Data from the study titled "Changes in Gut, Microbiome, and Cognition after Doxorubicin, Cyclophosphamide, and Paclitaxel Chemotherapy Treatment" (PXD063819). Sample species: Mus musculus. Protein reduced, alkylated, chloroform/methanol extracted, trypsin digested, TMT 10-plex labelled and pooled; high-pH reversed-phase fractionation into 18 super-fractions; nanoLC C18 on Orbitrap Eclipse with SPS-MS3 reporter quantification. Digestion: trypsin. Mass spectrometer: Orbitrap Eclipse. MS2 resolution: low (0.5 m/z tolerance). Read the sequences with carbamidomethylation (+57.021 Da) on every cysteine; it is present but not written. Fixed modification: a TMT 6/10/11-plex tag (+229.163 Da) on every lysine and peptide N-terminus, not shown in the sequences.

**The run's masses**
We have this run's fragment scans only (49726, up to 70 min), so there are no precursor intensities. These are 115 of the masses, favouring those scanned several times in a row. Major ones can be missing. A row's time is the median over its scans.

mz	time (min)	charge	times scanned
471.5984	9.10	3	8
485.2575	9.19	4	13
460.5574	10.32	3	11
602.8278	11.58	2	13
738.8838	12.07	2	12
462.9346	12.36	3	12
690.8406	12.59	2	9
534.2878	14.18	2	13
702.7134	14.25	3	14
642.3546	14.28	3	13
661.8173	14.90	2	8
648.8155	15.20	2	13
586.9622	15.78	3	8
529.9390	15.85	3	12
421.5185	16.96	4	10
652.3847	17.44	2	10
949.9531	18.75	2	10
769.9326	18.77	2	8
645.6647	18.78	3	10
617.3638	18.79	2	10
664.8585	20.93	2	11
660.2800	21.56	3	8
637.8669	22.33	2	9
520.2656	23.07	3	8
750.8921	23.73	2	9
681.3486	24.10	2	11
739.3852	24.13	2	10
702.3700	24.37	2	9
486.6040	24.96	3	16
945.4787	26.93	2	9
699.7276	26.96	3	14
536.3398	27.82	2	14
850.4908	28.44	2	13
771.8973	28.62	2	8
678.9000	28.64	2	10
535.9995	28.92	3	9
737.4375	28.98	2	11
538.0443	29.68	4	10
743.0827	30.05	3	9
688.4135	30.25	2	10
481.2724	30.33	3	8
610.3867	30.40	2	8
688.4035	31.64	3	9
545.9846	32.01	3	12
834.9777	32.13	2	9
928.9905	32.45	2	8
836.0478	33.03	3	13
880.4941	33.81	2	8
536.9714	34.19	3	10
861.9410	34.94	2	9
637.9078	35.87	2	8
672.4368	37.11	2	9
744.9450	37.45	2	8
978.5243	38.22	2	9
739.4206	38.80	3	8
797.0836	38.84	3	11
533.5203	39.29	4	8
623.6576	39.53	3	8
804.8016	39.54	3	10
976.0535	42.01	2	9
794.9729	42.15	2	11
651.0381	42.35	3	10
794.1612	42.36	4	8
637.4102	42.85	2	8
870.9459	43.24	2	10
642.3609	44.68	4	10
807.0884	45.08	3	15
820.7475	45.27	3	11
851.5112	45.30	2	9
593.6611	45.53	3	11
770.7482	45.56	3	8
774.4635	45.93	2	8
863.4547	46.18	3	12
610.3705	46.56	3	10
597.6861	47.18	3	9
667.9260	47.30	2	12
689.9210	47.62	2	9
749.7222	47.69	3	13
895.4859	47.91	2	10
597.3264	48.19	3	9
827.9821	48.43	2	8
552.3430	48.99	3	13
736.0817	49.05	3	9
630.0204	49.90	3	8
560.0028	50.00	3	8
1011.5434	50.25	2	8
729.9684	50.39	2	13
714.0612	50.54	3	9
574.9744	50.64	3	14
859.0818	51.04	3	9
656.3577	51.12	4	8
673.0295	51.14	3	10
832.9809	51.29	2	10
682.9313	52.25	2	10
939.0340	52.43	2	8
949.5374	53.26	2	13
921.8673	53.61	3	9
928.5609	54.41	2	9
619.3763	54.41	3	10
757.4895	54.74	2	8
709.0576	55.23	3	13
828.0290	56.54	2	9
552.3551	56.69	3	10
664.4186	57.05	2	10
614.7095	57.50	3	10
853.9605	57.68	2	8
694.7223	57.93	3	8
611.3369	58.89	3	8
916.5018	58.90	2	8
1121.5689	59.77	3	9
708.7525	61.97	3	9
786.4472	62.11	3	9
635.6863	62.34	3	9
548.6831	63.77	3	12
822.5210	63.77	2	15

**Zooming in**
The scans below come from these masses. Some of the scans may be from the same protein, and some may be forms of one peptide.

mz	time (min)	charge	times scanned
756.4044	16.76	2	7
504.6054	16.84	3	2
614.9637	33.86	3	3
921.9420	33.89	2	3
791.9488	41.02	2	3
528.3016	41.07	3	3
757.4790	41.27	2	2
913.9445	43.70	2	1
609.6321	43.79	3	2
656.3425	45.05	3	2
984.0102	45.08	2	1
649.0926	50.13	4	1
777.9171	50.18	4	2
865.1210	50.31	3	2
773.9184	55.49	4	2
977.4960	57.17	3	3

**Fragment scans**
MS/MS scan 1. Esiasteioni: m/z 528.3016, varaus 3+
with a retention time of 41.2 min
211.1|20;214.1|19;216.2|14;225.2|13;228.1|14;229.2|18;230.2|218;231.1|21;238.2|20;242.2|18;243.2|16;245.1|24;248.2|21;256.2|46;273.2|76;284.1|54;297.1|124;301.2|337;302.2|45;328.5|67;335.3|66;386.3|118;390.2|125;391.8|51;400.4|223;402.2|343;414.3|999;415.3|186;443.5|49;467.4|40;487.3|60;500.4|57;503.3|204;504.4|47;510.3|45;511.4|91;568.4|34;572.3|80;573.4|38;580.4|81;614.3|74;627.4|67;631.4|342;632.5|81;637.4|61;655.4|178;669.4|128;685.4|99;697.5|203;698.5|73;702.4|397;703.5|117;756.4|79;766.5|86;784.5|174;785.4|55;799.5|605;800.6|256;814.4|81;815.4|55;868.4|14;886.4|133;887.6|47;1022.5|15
Peak identities:
| m/z | ion |
|---|---|
| 273.2 | a1 |
| 301.2 | b1 |
| 386.3 | a2 |
| 390.2 | y3 |
| 400.4 | y7 2+ |
| 414.3 | b2 |
| 415.3 | b2 isotope |
| 503.3 | y4 |
| 504.4 | y4 isotope |
| 511.4 | b3 |
| 614.3 | y5-NH3 |
| 631.4 | y5 |
| 632.5 | y5 isotope |
| 669.4 | a4 |
| 685.4 | y6-NH3 |
| 697.5 | b4 |
| 698.5 | b4 isotope |
| 702.4 | y6 |
| 703.5 | y6 isotope |
| 756.4 | a5 |
| 766.5 | b5-H2O |
| 784.5 | b5 |
| 785.4 | b5 isotope |
| 799.5 | y7 |
| 800.6 | y7 isotope |
| 886.4 | y8 |
| 887.6 | y8 isotope |
Putative IDs:
  ALPWSPAQINTR, probability 99%

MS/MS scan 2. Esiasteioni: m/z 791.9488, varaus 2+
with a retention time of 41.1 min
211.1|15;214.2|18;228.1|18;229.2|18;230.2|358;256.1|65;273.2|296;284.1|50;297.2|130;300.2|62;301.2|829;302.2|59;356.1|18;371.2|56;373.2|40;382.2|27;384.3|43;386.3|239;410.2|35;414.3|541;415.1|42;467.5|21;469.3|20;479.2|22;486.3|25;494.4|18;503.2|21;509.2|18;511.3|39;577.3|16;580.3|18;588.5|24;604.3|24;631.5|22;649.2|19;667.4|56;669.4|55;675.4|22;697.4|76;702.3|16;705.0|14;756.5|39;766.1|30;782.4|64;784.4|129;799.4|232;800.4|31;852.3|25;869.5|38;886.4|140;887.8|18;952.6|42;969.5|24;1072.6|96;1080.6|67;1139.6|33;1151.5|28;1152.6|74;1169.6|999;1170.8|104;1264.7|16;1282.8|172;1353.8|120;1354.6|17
Same neutral mass as scan 1, at another charge and at about the same time. Recurring here: scan 1's b2, b3, b4, b5, y4, y5, y7 and y8.
Peak identities:
| m/z | ion |
|---|---|
| 273.2 | a1 |
| 301.2 | b1 |
| 373.2 | y3-NH3 |
| 386.3 | a2 |
| 414.3 | b2 |
| 486.3 | y4-NH3 |
| 503.2 | y4 |
| 511.3 | b3 |
| 631.5 | y5 |
| 669.4 | a4 |
| 697.4 | b4 |
| 756.5 | a5 |
| 782.4 | y7-NH3 |
| 784.4 | b5 |
| 799.4 | y7 |
| 800.4 | y7 isotope |
| 869.5 | y8-NH3 |
| 886.4 | y8 |
| 952.6 | b7 |
| 1072.6 | y9 |
| 1080.6 | b8 |
| 1151.5 | y10-H2O |
| 1152.6 | y10-NH3 |
| 1169.6 | y10 |
| 1264.7 | y11-H2O |
| 1282.8 | y11 |
Putative IDs:
  ALPWSPAQINTR, probability 99%

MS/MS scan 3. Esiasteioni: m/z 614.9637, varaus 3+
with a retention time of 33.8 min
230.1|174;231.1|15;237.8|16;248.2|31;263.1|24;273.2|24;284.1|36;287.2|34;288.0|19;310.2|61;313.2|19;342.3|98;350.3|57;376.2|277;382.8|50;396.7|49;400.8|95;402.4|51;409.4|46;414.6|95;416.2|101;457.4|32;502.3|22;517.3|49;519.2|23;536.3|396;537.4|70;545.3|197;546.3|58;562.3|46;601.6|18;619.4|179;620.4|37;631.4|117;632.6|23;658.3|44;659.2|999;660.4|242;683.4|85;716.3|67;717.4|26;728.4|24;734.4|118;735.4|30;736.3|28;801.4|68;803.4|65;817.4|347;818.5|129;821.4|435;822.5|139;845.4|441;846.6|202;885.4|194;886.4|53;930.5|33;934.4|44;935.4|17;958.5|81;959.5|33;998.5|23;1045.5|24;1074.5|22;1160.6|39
Peak identities:
| m/z | ion |
|---|---|
| 287.2 | b1 |
| 342.3 | y3 2+ |
| 376.2 | y1 |
| 416.2 | b2 |
| 517.3 | a3 |
| 519.2 | y2-NH3 |
| 536.3 | y2 |
| 537.4 | y2 isotope |
| 545.3 | b3 |
| 546.3 | b3 isotope |
| 631.4 | a4 |
| 659.2 | b4 |
| 660.4 | b4 isotope |
| 683.4 | y3 |
| 734.4 | b10 2+ |
| 845.4 | b5 |
| 846.6 | b5 isotope |
| 885.4 | y5 |
| 886.4 | y5 isotope |
| 958.5 | b6 |
| 959.5 | b6 isotope |
| 998.5 | y6 |
| 1045.5 | b7 |
| 1160.6 | b8 |
Putative IDs:
  GEENWLSDM[+15.9949]CK, probability 99%

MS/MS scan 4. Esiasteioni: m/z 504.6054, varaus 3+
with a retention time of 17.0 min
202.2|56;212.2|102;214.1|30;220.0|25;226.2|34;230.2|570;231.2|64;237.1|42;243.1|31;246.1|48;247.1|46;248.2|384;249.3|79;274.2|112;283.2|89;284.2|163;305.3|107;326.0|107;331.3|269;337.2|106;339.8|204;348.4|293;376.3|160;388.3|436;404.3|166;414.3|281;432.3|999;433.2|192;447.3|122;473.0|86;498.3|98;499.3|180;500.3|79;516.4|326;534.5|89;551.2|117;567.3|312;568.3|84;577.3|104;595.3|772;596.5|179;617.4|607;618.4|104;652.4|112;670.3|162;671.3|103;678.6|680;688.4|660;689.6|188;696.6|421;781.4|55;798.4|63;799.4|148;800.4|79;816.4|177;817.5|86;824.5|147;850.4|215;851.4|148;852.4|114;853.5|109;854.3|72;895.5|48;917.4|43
Peak identities:
| m/z | ion |
|---|---|
| 274.2 | y2 |
| 331.3 | b1 |
| 388.3 | y3 |
| 404.3 | a2 |
| 432.3 | b2 |
| 433.2 | b2 isotope |
| 516.4 | y4 |
| 567.3 | a3 |
| 577.3 | b3-H2O |
| 595.3 | b3 |
| 596.5 | b3 isotope |
| 617.4 | y5 |
| 618.4 | y5 isotope |
| 688.4 | y6 |
| 689.6 | y6 isotope |
| 798.4 | y7-H2O |
| 816.4 | y7 |
| 817.5 | y7 isotope |
| 824.5 | b5 |
| 895.5 | b6 |
Putative IDs:
  TTYTQATQNVR, probability 99%

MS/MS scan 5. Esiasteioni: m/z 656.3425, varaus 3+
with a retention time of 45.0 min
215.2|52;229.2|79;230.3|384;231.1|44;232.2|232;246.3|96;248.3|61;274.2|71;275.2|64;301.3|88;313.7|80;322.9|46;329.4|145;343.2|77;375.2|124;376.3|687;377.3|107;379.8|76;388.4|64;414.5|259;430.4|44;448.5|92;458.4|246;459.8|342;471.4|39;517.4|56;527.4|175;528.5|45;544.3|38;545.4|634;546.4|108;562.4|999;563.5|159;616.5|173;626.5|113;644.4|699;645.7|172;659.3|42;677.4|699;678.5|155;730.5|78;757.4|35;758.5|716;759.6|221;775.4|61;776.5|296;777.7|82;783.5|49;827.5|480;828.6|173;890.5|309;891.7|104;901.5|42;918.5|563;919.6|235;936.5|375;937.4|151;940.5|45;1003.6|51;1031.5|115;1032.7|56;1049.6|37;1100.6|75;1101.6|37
Peak identities:
| m/z | ion |
|---|---|
| 301.3 | a1 |
| 329.4 | b1 |
| 376.3 | y1 |
| 377.3 | y1 isotope |
| 430.4 | a2 |
| 458.4 | b2 |
| 459.8 | b6 2+ |
| 517.4 | a3 |
| 527.4 | b3-H2O |
| 528.5 | b3-H2O isotope |
| 544.3 | y2-H2O |
| 545.4 | b3 |
| 546.4 | b3 isotope |
| 562.4 | y2 |
| 563.5 | y2 isotope |
| 616.5 | a4 |
| 626.5 | b4-H2O |
| 644.4 | b4 |
| 645.7 | b9 2+ |
| 659.3 | y3-H2O |
| 677.4 | y3 |
| 678.5 | y3 isotope |
| 730.5 | a5 |
| 758.5 | b5 |
| 759.6 | b5 isotope |
| 776.5 | y4 |
| 901.5 | b6-NH3 |
| 918.5 | b6 |
| 919.6 | b6 isotope |
| 936.5 | y5 |
| 937.4 | y5 isotope |
| 1031.5 | b7 |
| 1032.7 | b7 isotope |
| 1049.6 | y6 |
Putative IDs:
  VESVNCICVDWK, probability 99%

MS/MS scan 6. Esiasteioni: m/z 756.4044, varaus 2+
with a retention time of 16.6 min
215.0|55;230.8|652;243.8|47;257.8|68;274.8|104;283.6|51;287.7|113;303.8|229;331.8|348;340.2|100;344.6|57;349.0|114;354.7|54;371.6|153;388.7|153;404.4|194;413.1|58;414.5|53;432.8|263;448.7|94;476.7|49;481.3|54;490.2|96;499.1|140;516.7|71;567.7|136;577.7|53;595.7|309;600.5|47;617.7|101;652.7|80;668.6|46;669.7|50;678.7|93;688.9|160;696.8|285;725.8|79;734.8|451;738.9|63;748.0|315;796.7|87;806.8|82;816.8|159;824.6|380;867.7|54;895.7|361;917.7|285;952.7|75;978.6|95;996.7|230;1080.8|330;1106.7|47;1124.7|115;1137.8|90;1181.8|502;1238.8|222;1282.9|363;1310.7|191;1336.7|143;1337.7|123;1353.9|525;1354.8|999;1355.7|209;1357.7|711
Same neutral mass as scan 4, in a different charge state and at about the same time. Shared peaks include scan 4's b5, b6, y5 and y7.
Peak identities:
| m/z | ion |
|---|---|
| 404.4 | a2 |
| 414.5 | b2-H2O |
| 577.7 | b3-H2O |
| 600.5 | y5-NH3 |
| 617.7 | y5 |
| 668.6 | a4 |
| 696.8 | b4 |
| 796.7 | a5 |
| 816.8 | y7 |
| 824.6 | b5 |
| 867.7 | a6 |
| 895.7 | b6 |
| 917.7 | y8 |
| 978.6 | b7-H2O |
| 996.7 | b7 |
| 1080.8 | y9 |
| 1106.7 | b8-H2O |
| 1124.7 | b8 |
| 1181.8 | y10 |
| 1238.8 | b9 |
Putative IDs:
  TTYTQATQNVR, probability 99%

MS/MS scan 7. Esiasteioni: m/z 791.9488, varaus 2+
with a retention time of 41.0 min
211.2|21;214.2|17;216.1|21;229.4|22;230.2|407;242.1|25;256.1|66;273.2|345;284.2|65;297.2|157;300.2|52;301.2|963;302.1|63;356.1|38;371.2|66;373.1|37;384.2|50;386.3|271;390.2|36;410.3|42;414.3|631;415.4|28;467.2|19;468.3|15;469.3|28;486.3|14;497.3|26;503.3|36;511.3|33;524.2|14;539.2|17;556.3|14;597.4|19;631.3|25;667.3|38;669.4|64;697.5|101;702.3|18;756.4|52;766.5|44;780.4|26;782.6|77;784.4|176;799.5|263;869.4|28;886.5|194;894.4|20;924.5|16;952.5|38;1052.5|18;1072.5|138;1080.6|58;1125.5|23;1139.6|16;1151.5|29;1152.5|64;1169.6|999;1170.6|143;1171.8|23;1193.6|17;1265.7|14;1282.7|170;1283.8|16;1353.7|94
The same precursor as scan 2 and at about the same time. Shared peaks include that scan's b8, y4, y5, y7, y8, y9, y10 and y11.
Peak identities:
| m/z | ion |
|---|---|
| 273.2 | a1 |
| 301.2 | b1 |
| 373.1 | y3-NH3 |
| 386.3 | a2 |
| 390.2 | y3 |
| 414.3 | b2 |
| 415.4 | b2 isotope |
| 503.3 | y4 |
| 511.3 | b3 |
| 631.3 | y5 |
| 669.4 | a4 |
| 697.5 | b4 |
| 756.4 | a5 |
| 766.5 | b5-H2O |
| 784.4 | b5 |
| 799.5 | y7 |
| 869.4 | y8-NH3 |
| 886.5 | y8 |
| 952.5 | b7 |
| 1072.5 | y9 |
| 1080.6 | b8 |
| 1169.6 | y10 |
| 1170.6 | y10 isotope |
| 1282.7 | y11 |
| 1283.8 | y11 isotope |
Putative IDs:
  ALPWSPAQINTR, probability 99%

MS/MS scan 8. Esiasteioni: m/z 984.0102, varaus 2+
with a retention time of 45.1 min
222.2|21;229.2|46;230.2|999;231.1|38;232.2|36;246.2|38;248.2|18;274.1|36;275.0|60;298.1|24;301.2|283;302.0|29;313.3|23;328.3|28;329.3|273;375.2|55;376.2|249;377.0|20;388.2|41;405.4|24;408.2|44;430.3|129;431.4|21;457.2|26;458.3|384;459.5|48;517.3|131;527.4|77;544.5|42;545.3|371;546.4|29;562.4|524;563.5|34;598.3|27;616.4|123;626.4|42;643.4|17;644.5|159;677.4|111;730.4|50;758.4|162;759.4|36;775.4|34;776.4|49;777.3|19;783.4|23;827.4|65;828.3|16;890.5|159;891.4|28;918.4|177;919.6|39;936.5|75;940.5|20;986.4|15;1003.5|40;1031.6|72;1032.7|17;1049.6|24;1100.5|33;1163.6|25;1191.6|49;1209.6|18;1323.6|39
The same neutral mass as scan 5, at another charge and at about the same time. Shared peaks include that scan's b5, b6, y1, y2, y3, y4, y5 and y6.
Peak identities:
| m/z | ion |
|---|---|
| 301.2 | a1 |
| 329.3 | b1 |
| 376.2 | y1 |
| 377.0 | y1 isotope |
| 430.3 | a2 |
| 458.3 | b2 |
| 517.3 | a3 |
| 527.4 | b3-H2O |
| 545.3 | b3 |
| 546.4 | b3 isotope |
| 562.4 | y2 |
| 563.5 | y2 isotope |
| 616.4 | a4 |
| 626.4 | b4-H2O |
| 644.5 | b4 |
| 677.4 | y3 |
| 730.4 | a5 |
| 758.4 | b5 |
| 776.4 | y4 |
| 777.3 | y4 isotope |
| 890.5 | a6 |
| 918.4 | b6 |
| 919.6 | b6 isotope |
| 936.5 | y5 |
| 1003.5 | a7 |
| 1049.6 | y6 |
| 1163.6 | a8 |
| 1209.6 | y7 |
| 1323.6 | y8 |
Putative IDs:
  VESVNCICVDWK, probability 99%

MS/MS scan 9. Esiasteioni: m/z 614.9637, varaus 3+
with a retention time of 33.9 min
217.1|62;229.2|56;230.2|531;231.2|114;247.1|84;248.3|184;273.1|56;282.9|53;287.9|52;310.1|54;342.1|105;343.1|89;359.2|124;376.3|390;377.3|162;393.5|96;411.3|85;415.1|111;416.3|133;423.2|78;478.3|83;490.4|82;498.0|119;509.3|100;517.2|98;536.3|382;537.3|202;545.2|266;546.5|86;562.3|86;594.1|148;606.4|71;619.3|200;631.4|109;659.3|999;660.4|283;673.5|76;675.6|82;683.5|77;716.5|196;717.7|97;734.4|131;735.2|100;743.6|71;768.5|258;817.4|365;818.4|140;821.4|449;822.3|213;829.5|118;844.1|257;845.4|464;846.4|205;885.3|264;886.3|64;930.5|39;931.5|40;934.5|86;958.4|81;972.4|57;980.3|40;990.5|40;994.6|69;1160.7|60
Same precursor as scan 3 and at about the same time. Shared peaks include that scan's b5, b6, b8, b10 2+, y1, y2, y3 and y5.
Peak identities:
| m/z | ion |
|---|---|
| 376.3 | y1 |
| 416.3 | b2 |
| 423.2 | b5 2+ |
| 536.3 | y2 |
| 545.2 | b3 |
| 659.3 | b4 |
| 660.4 | b4 isotope |
| 683.5 | y3 |
| 734.4 | b10 2+ |
| 845.4 | b5 |
| 846.4 | b5 isotope |
| 885.3 | y5 |
| 886.3 | y5 isotope |
| 958.4 | b6 |
| 1160.7 | b8 |
Putative IDs:
  GEENWLSDM[+15.9949]CK, probability 99%

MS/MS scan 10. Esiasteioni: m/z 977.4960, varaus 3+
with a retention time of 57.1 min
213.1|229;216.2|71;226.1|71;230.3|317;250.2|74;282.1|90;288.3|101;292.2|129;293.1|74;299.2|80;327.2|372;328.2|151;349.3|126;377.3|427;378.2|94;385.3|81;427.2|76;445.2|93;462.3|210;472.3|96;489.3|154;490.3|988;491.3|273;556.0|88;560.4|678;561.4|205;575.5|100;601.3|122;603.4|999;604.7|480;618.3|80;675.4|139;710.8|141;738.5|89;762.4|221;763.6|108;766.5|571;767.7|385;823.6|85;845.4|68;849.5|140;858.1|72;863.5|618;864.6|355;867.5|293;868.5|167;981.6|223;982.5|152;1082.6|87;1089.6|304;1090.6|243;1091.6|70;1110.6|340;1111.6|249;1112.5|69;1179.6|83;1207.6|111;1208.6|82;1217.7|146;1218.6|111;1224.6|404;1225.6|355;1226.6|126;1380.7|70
Peak identities:
| m/z | ion |
|---|---|
| 288.3 | y2 |
| 349.3 | a1 |
| 377.3 | b1 |
| 378.2 | b1 isotope |
| 385.3 | y3-NH3 |
| 462.3 | a2 |
| 472.3 | b2-H2O or y4-NH3 |
| 489.3 | y4 |
| 490.3 | b2 |
| 491.3 | b2 isotope |
| 556.0 | b7 2+ |
| 560.4 | y5 |
| 561.4 | y5 isotope |
| 575.5 | a3 |
| 603.4 | b3 |
| 675.4 | y6 |
| 738.5 | a4 |
| 762.4 | y7 |
| 766.5 | b4 |
| 849.5 | b5-H2O |
| 863.5 | y8 |
| 864.6 | y8 isotope |
| 867.5 | b5 |
| 868.5 | b5 isotope |
| 981.6 | b6 |
| 982.5 | b6 isotope |
| 1082.6 | a7 |
| 1089.6 | y10 |
| 1090.6 | y10 isotope |
| 1110.6 | b7 |
| 1111.6 | b7 isotope |
| 1207.6 | b8-NH3 |
| 1208.6 | b8-NH3 isotope |
| 1217.7 | y11 |
| 1218.6 | y11 isotope |
| 1224.6 | b8 |
| 1225.6 | b8 isotope |
| 1380.7 | y12 |
Putative IDs:
  FLLYTNENPDNYQLITSDASNIR, probability 99%

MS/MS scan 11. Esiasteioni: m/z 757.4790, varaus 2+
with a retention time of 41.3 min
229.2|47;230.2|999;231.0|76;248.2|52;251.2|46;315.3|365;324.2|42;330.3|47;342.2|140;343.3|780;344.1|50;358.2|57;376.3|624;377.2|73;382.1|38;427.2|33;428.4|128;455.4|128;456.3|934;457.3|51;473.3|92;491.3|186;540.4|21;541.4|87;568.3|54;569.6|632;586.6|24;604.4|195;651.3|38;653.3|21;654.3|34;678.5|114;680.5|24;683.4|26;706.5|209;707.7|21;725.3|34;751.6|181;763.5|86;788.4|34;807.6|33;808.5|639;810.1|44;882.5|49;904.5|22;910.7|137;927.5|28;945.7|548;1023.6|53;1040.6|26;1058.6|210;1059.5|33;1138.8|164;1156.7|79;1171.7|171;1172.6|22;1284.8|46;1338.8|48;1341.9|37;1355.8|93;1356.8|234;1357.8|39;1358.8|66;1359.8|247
Peak identities:
| m/z | ion |
|---|---|
| 315.3 | a1 |
| 343.3 | b1 |
| 376.3 | y1 |
| 377.2 | y1 isotope |
| 428.4 | a2 |
| 456.3 | b2 |
| 457.3 | b2 isotope |
| 473.3 | y2-H2O or y6 2+ |
| 491.3 | y2 |
| 541.4 | a3 |
| 569.6 | b3 |
| 604.4 | y3 |
| 678.5 | a4 |
| 706.5 | b4 |
| 707.7 | b4 isotope |
| 751.6 | y4 |
| 763.5 | b5 |
| 808.5 | y5 |
| 910.7 | b6 |
| 927.5 | y6-H2O |
| 945.7 | y6 |
| 1023.6 | b7 |
| 1040.6 | y7-H2O |
| 1058.6 | y7 |
| 1059.5 | y7 isotope |
| 1138.8 | b8 |
| 1171.7 | y8 |
| 1172.6 | y8 isotope |
Putative IDs:
  IIIHGFIDK, probability 99%

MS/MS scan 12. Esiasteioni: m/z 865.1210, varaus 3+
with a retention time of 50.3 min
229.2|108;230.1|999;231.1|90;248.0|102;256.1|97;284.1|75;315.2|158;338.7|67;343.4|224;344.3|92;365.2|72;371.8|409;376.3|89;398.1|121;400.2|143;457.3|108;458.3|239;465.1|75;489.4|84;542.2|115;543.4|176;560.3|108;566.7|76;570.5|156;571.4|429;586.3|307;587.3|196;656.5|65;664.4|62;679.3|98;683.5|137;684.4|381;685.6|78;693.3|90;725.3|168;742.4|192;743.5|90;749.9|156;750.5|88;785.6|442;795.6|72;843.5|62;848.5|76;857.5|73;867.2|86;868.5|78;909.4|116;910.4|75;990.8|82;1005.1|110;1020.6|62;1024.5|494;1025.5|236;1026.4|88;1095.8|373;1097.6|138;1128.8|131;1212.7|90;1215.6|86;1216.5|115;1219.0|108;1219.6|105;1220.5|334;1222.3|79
Peak identities:
| m/z | ion |
|---|---|
| 315.2 | a1 |
| 343.4 | b1 |
| 371.8 | y4 2+ |
| 376.3 | y1 |
| 400.2 | b2 |
| 489.4 | y2 |
| 542.2 | b3-H2O |
| 560.3 | b3 |
| 586.3 | y3 |
| 742.4 | y4 |
| 743.5 | y4 isotope |
| 749.9 | y11 2+ |
| 785.6 | y12 2+ |
| 843.5 | y13 2+ |
| 857.5 | y5 |
| 909.4 | b6 |
| 910.4 | b6 isotope |
| 1024.5 | b7 |
| 1025.5 | b7 isotope |
| 1097.6 | y17 2+ |
| 1128.8 | y8 |
| 1215.6 | y9 |
Putative IDs:
  LGCFSDDAPWSGTLDRPLK, probability 99%

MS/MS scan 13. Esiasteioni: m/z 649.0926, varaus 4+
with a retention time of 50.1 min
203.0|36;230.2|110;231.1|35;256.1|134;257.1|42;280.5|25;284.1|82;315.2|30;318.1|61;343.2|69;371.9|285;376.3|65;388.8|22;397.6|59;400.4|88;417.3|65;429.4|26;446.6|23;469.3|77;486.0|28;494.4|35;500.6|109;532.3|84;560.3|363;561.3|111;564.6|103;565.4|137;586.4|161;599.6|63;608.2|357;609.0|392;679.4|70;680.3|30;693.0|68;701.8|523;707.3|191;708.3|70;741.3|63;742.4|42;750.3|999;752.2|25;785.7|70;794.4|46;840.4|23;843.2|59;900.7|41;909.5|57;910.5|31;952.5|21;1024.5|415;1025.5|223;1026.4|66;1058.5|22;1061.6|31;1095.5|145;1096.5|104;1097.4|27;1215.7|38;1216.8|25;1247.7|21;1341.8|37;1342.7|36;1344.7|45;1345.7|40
Same neutral mass as scan 12, at another charge and at about the same time. Shared peaks include that scan's b6, b7, y1, y3, y4 2+, y9, y11 2+ and y13 2+.
Peak identities:
| m/z | ion |
|---|---|
| 315.2 | a1 |
| 343.2 | b1 |
| 371.9 | y4 2+ |
| 376.3 | y1 |
| 400.4 | b2 |
| 429.4 | y5 2+ |
| 486.0 | y6 2+ |
| 500.6 | y11 3+ |
| 532.3 | a3 |
| 560.3 | b3 |
| 561.3 | b3 isotope |
| 586.4 | y3 |
| 608.2 | y9 2+ |
| 701.8 | y10 2+ |
| 707.3 | b4 |
| 708.3 | b4 isotope |
| 750.3 | y11 2+ |
| 794.4 | b5 |
| 843.2 | y13 2+ |
| 900.7 | y14 2+ |
| 909.5 | b6 |
| 910.5 | b6 isotope |
| 1024.5 | b7 |
| 1025.5 | b7 isotope |
| 1095.5 | b8 |
| 1096.5 | b8 isotope |
| 1215.7 | y9 |
| 1216.8 | y9 isotope |
Putative IDs:
  LGCFSDDAPWSGTLDRPLK, probability 99%

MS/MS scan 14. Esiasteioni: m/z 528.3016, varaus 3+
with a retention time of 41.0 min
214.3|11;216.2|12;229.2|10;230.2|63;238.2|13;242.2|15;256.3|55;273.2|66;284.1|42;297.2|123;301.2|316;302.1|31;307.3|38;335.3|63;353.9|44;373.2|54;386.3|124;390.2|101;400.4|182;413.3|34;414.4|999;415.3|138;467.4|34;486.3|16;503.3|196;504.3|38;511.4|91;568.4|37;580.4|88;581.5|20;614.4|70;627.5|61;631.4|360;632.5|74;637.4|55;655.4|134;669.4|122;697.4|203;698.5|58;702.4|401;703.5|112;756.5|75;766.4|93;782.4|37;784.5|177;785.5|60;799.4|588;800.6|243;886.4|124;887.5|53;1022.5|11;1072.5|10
The same precursor as scan 1 and at about the same time. The peaks in common include scan 1's b5, y3, y4, y5, y6, y7, y7 2+ and y8.
Peak identities:
| m/z | ion |
|---|---|
| 273.2 | a1 |
| 301.2 | b1 |
| 373.2 | y3-NH3 |
| 386.3 | a2 |
| 390.2 | y3 |
| 400.4 | y7 2+ |
| 414.4 | b2 |
| 415.3 | b2 isotope |
| 503.3 | y4 |
| 504.3 | y4 isotope |
| 511.4 | b3 |
| 614.4 | y5-NH3 |
| 631.4 | y5 |
| 632.5 | y5 isotope |
| 669.4 | a4 |
| 697.4 | b4 |
| 698.5 | b4 isotope |
| 702.4 | y6 |
| 703.5 | y6 isotope |
| 756.5 | a5 |
| 766.4 | b5-H2O |
| 782.4 | y7-NH3 |
| 784.5 | b5 |
| 785.5 | b5 isotope |
| 799.4 | y7 |
| 800.6 | y7 isotope |
| 886.4 | y8 |
| 887.5 | y8 isotope |
| 1072.5 | y9 |
Putative IDs:
  ALPWSPAQINTR, probability 99%

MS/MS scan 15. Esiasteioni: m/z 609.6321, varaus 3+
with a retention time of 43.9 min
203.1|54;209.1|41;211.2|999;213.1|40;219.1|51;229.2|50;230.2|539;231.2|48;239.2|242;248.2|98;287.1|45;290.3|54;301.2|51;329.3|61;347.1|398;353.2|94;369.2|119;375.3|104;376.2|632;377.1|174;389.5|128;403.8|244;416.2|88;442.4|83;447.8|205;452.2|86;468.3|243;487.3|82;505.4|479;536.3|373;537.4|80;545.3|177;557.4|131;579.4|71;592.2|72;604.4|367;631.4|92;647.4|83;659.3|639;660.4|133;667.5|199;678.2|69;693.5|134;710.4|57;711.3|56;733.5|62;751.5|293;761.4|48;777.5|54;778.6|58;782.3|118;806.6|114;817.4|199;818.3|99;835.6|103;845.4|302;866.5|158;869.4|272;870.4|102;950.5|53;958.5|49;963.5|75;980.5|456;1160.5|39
Against scan 3, this peptide measures about 15.99 Da lighter. Shared peaks include scan 3's b2, b3, b4, b5, b6, b8, y1 and y2. Moved by the same mass: scan 3's y5 to 869.4.
Peak identities:
| m/z | ion |
|---|---|
| 287.1 | b1 |
| 376.2 | y1 |
| 377.1 | y1 isotope |
| 416.2 | b2 |
| 536.3 | y2 |
| 537.4 | y2 isotope |
| 545.3 | b3 |
| 659.3 | b4 |
| 660.4 | b4 isotope |
| 782.3 | y4 |
| 845.4 | b5 |
| 869.4 | y5 |
| 870.4 | y5 isotope |
| 958.5 | b6 |
| 1160.5 | b8 |
Putative IDs:
  GEENWLSDMCK, probability 99%

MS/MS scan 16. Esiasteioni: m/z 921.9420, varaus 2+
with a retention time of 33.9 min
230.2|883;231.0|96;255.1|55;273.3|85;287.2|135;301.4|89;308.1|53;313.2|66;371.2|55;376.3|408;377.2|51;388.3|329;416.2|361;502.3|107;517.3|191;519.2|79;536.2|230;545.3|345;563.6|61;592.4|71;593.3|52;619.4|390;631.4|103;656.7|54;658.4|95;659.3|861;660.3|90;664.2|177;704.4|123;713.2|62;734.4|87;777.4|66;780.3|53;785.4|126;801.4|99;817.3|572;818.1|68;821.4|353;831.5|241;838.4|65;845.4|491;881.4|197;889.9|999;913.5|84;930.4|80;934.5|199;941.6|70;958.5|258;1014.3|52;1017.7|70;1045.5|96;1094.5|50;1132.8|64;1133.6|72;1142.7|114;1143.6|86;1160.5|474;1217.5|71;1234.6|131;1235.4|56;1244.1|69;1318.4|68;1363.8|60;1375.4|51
The same neutral mass as scan 3, in a different charge state and at about the same time. Shared peaks include scan 3's b3, b4, b5, b6, b7, b8, y1 and y2.
Peak identities:
| m/z | ion |
|---|---|
| 287.2 | b1 |
| 376.3 | y1 |
| 377.2 | y1 isotope |
| 388.3 | a2 |
| 416.2 | b2 |
| 517.3 | a3 |
| 519.2 | y2-NH3 |
| 536.2 | y2 |
| 545.3 | b3 |
| 631.4 | a4 |
| 659.3 | b4 |
| 660.3 | b4 isotope |
| 780.3 | y4-H2O |
| 845.4 | b5 |
| 930.4 | a6 |
| 958.5 | b6 |
| 1045.5 | b7 |
| 1142.7 | b8-H2O |
| 1160.5 | b8 |
Putative IDs:
  GEENWLSDM[+15.9949]CK, probability 99%

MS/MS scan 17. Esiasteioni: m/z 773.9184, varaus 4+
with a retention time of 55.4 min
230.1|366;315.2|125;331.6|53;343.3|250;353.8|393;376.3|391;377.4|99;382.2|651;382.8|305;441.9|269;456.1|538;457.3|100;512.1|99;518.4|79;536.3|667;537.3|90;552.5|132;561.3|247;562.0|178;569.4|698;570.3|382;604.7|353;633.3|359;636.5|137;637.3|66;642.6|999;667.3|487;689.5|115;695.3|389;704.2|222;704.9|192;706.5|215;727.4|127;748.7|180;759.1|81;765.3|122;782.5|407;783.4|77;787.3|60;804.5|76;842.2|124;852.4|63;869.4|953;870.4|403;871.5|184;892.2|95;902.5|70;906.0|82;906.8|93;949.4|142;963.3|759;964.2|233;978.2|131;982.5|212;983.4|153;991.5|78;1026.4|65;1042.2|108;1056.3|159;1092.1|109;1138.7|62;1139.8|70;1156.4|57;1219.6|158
Compared with scan 15, the neutral mass is about 1265.77 Da heavier. Recurring here: scan 15's y1, y2, y4 and y5.
Peak identities:
| m/z | ion |
|---|---|
| 315.2 | a1 |
| 343.3 | b1 |
| 353.8 | b4 2+ |
| 376.3 | y1 |
| 377.4 | y1 isotope |
| 382.2 | b5 2+ |
| 536.3 | y2 |
| 537.3 | y2 isotope |
| 569.4 | b3 |
| 604.7 | b12 3+ |
| 642.6 | b13 3+ |
| 667.3 | y3 |
| 706.5 | b4 |
| 748.7 | b9 2+ |
| 782.5 | y4 |
| 783.4 | y4 isotope |
| 852.4 | y5-NH3 |
| 869.4 | y5 |
| 870.4 | y5 isotope |
| 906.0 | b12 2+ |
| 906.8 | b19 3+ |
| 963.3 | b13 2+ |
| 978.2 | y12 2+ |
| 982.5 | y6 |
| 983.4 | y6 isotope |
| 1026.4 | y13-H2O 2+ |
| 1056.3 | b14 2+ |
| 1092.1 | y14 2+ |
| 1138.7 | b8 |
| 1156.4 | b16 2+ |
Putative IDs:
  IIIHGFIDKGEENWLSDMCK, probability 99%

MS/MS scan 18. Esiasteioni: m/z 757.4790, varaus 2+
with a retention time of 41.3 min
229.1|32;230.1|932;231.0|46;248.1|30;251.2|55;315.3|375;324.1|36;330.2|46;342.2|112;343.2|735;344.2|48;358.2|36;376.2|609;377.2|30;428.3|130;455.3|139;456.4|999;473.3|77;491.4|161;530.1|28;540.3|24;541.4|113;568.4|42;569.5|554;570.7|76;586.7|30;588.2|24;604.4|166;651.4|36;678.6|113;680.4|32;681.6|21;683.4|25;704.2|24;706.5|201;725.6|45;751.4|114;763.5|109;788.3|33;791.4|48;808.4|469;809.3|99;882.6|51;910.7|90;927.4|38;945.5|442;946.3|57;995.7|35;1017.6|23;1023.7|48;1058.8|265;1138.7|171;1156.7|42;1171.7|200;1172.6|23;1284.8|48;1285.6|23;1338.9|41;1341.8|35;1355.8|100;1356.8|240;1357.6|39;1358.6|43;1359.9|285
Same precursor as scan 11 and at about the same time. The peaks in common include scan 11's y1, y2, y3, y4, y5, y6, y7 and y8.
Peak identities:
| m/z | ion |
|---|---|
| 315.3 | a1 |
| 343.2 | b1 |
| 358.2 | y1-H2O |
| 376.2 | y1 |
| 377.2 | y1 isotope |
| 428.3 | a2 |
| 456.4 | b2 |
| 491.4 | y2 |
| 541.4 | a3 |
| 569.5 | b3 |
| 604.4 | y3 |
| 706.5 | b4 |
| 751.4 | y4 |
| 763.5 | b5 |
| 791.4 | y5-NH3 |
| 808.4 | y5 |
| 809.3 | y5 isotope |
| 882.6 | a6 |
| 910.7 | b6 |
| 945.5 | y6 |
| 995.7 | a7 |
| 1023.7 | b7 |
| 1058.8 | y7 |
| 1138.7 | b8 |
| 1171.7 | y8 |
| 1172.6 | y8 isotope |
Putative IDs:
  IIIHGFIDK, probability 99%

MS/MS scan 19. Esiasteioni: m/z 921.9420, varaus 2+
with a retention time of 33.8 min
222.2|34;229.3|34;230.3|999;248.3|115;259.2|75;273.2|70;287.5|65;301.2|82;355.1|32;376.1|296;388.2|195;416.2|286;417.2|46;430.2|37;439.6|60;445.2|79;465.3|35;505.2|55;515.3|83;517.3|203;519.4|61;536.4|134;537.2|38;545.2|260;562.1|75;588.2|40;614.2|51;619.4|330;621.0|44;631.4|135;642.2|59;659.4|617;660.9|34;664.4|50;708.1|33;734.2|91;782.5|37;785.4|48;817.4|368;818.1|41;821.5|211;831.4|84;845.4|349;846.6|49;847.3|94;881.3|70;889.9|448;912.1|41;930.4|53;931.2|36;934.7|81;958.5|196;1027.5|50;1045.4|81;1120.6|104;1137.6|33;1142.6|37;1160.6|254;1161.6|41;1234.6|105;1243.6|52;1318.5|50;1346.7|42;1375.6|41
Same precursor as scan 16 and at about the same time. Recurring here: that scan's b3, b4, b5, b6, b7, b8, y1 and y2.
Peak identities:
| m/z | ion |
|---|---|
| 259.2 | a1 |
| 376.1 | y1 |
| 388.2 | a2 |
| 416.2 | b2 |
| 417.2 | b2 isotope |
| 517.3 | a3 |
| 536.4 | y2 |
| 537.2 | y2 isotope |
| 545.2 | b3 |
| 631.4 | a4 |
| 642.2 | b4-NH3 |
| 659.4 | b4 |
| 845.4 | b5 |
| 930.4 | a6 |
| 958.5 | b6 |
| 1027.5 | b7-H2O |
| 1045.4 | b7 |
| 1142.6 | b8-H2O |
| 1160.6 | b8 |
| 1161.6 | b8 isotope |
Putative IDs:
  GEENWLSDM[+15.9949]CK, probability 99%

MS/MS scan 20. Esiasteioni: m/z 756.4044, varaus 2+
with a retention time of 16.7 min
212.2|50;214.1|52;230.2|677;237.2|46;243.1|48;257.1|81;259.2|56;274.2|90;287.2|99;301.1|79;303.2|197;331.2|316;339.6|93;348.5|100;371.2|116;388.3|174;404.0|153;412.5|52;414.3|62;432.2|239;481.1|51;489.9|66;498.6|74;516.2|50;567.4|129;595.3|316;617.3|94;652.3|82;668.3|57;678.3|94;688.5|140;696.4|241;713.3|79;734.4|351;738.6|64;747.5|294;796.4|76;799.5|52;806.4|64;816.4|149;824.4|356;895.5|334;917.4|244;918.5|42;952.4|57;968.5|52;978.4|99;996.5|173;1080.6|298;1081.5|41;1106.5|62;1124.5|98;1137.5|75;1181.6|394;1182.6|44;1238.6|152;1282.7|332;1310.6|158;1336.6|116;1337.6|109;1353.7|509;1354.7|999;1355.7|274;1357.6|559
The same precursor as scan 6 and at about the same time. Shared peaks include scan 6's b7, b8, b9, y5, y7, y8, y9 and y10.
Peak identities:
| m/z | ion |
|---|---|
| 257.1 | y2-NH3 |
| 274.2 | y2 |
| 303.2 | a1 |
| 331.2 | b1 |
| 371.2 | y3-NH3 |
| 388.3 | y3 |
| 414.3 | b2-H2O |
| 432.2 | b2 |
| 516.2 | y4 |
| 567.4 | a3 |
| 595.3 | b3 |
| 617.3 | y5 |
| 668.3 | a4 |
| 678.3 | b4-H2O |
| 688.5 | y6 |
| 696.4 | b4 |
| 747.5 | precursor-H2O 2+ |
| 796.4 | a5 |
| 799.5 | y7-NH3 |
| 806.4 | b5-H2O |
| 816.4 | y7 |
| 824.4 | b5 |
| 895.5 | b6 |
| 917.4 | y8 |
| 918.5 | y8 isotope |
| 968.5 | a7 |
| 978.4 | b7-H2O |
| 996.5 | b7 |
| 1080.6 | y9 |
| 1081.5 | y9 isotope |
| 1106.5 | b8-H2O |
| 1124.5 | b8 |
| 1181.6 | y10 |
| 1182.6 | y10 isotope |
| 1238.6 | b9 |
Putative IDs:
  TTYTQATQNVR, probability 99%

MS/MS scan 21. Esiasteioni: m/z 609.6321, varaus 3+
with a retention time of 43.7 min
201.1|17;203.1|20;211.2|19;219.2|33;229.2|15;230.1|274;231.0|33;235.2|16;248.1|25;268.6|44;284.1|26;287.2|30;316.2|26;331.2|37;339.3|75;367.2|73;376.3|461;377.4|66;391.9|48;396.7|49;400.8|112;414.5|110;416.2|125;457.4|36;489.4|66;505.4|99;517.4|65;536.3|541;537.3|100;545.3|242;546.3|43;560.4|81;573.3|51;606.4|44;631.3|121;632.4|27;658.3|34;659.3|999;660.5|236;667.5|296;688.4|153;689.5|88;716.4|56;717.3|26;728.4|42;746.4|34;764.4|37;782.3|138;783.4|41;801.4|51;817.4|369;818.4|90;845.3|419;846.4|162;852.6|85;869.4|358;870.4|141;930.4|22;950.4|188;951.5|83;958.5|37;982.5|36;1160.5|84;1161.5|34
Same precursor as scan 15 and at about the same time. Recurring here: scan 15's b4, b5, b6, b8, y1, y2, y4 and y5.
Peak identities:
| m/z | ion |
|---|---|
| 268.6 | y2 2+ |
| 287.2 | b1 |
| 376.3 | y1 |
| 377.4 | y1 isotope |
| 391.9 | y4 2+ |
| 416.2 | b2 |
| 536.3 | y2 |
| 537.3 | y2 isotope |
| 545.3 | b3 |
| 546.3 | b3 isotope |
| 631.3 | a4 |
| 659.3 | b4 |
| 764.4 | y4-H2O |
| 782.3 | y4 |
| 783.4 | y4 isotope |
| 845.3 | b5 |
| 846.4 | b5 isotope |
| 869.4 | y5 |
| 870.4 | y5 isotope |
| 958.5 | b6 |
| 982.5 | y6 |
| 1160.5 | b8 |
| 1161.5 | b8 isotope |
Putative IDs:
  GEENWLSDMCK, probability 99%

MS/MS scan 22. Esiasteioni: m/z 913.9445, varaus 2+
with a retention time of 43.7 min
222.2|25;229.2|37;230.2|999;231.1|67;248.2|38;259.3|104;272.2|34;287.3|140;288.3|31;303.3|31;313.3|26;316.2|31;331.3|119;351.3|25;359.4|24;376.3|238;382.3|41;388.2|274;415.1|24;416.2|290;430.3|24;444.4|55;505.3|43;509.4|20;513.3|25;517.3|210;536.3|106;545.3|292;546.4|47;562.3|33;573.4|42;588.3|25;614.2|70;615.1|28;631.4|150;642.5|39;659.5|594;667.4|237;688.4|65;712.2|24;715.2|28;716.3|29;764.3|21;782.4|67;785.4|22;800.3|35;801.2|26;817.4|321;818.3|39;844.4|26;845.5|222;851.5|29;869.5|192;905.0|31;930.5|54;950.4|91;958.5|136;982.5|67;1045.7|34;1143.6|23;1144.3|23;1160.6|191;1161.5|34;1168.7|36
Same neutral mass as scan 15, at another charge and at about the same time. The peaks in common include that scan's b4, b5, b6, b8, y1, y2, y4 and y5.
Peak identities:
| m/z | ion |
|---|---|
| 259.3 | a1 |
| 287.3 | b1 |
| 376.3 | y1 |
| 388.2 | a2 |
| 416.2 | b2 |
| 517.3 | a3 |
| 536.3 | y2 |
| 545.3 | b3 |
| 546.4 | b3 isotope |
| 631.4 | a4 |
| 659.5 | b4 |
| 667.4 | y3 |
| 764.3 | y4-H2O |
| 782.4 | y4 |
| 845.5 | b5 |
| 851.5 | y5-H2O |
| 869.5 | y5 |
| 905.0 | precursor-H2O 2+ |
| 930.5 | a6 |
| 958.5 | b6 |
| 982.5 | y6 |
| 1045.7 | b7 |
| 1143.6 | b8-NH3 |
| 1160.6 | b8 |
| 1161.5 | b8 isotope |
| 1168.7 | y7 |
Putative IDs:
  GEENWLSDMCK, probability 99%

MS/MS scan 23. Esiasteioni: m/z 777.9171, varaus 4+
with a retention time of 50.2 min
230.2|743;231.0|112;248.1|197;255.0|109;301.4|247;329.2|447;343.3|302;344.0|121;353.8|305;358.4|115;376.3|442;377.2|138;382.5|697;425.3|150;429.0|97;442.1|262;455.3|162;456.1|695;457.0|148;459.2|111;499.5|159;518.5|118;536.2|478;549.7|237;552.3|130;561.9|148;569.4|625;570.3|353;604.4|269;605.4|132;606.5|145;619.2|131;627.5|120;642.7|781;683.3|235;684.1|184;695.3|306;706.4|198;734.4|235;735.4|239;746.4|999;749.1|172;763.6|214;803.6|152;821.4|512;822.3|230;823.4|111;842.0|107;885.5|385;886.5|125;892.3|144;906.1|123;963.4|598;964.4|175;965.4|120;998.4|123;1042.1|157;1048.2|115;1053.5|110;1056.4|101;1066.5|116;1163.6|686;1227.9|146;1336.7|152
Compared with scan 17, this peptide measures about 15.99 Da heavier. The peaks in common include that scan's b4 2+, b5 2+, b12 2+, b13 2+, b13 3+, b14 2+, y1 and y2. Shifted by that mass: that scan's y3 to 683.3, y5 to 885.5, y6 to 998.4.
Peak identities:
| m/z | ion |
|---|---|
| 343.3 | b1 |
| 353.8 | b4 2+ |
| 376.3 | y1 |
| 377.2 | y1 isotope |
| 382.5 | b5 2+ |
| 456.1 | b6 2+ or b2 |
| 536.2 | y2 |
| 569.4 | b3 |
| 642.7 | b13 3+ |
| 683.3 | y3 |
| 706.4 | b4 |
| 763.6 | b5 |
| 885.5 | y5 |
| 886.5 | y5 isotope |
| 906.1 | b12 2+ |
| 963.4 | b13 2+ |
| 998.4 | y6 |
| 1056.4 | b14 2+ |
Putative IDs:
  IIIHGFIDKGEENWLSDM[+15.9949]CK, probability 99%

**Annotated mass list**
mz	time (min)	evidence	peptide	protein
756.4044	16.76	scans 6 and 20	TTYTQATQNVR	Pnlip
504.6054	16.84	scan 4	TTYTQATQNVR	Pnlip
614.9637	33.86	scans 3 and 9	GEENWLSDM[+15.9949]CK	Pnlip
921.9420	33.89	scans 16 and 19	GEENWLSDM[+15.9949]CK	Pnlip
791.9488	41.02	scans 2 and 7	ALPWSPAQINTR	Pnlip
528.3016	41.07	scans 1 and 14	ALPWSPAQINTR	Pnlip
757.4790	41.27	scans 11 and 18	IIIHGFIDK	Pnlip
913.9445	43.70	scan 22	GEENWLSDMCK	Pnlip
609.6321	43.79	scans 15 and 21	GEENWLSDMCK	Pnlip
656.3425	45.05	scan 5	VESVNCICVDWK	Pnlip
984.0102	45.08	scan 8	VESVNCICVDWK	Pnlip
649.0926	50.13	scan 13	LGCFSDDAPWSGTLDRPLK	Pnlip
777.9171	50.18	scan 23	IIIHGFIDKGEENWLSDM[+15.9949]CK	Pnlip
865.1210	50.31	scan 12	LGCFSDDAPWSGTLDRPLK	Pnlip
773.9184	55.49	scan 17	IIIHGFIDKGEENWLSDMCK	Pnlip
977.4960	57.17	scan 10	FLLYTNENPDNYQLITSDASNIR	Pnlip

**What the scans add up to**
- Scans 1, 2, 3, 4, 5, 6, 7, 8, 9, 10, 11, 12, 13, 14, 15, 16, 17, 18, 19, 20, 21, 22 and 23: 8 peptides of Pancreatic triacylglycerol lipase (Pnlip, Q6P8U6). These scans cover residues 24-77, 89-108, 113-124 and 129-139 of its 465 residues.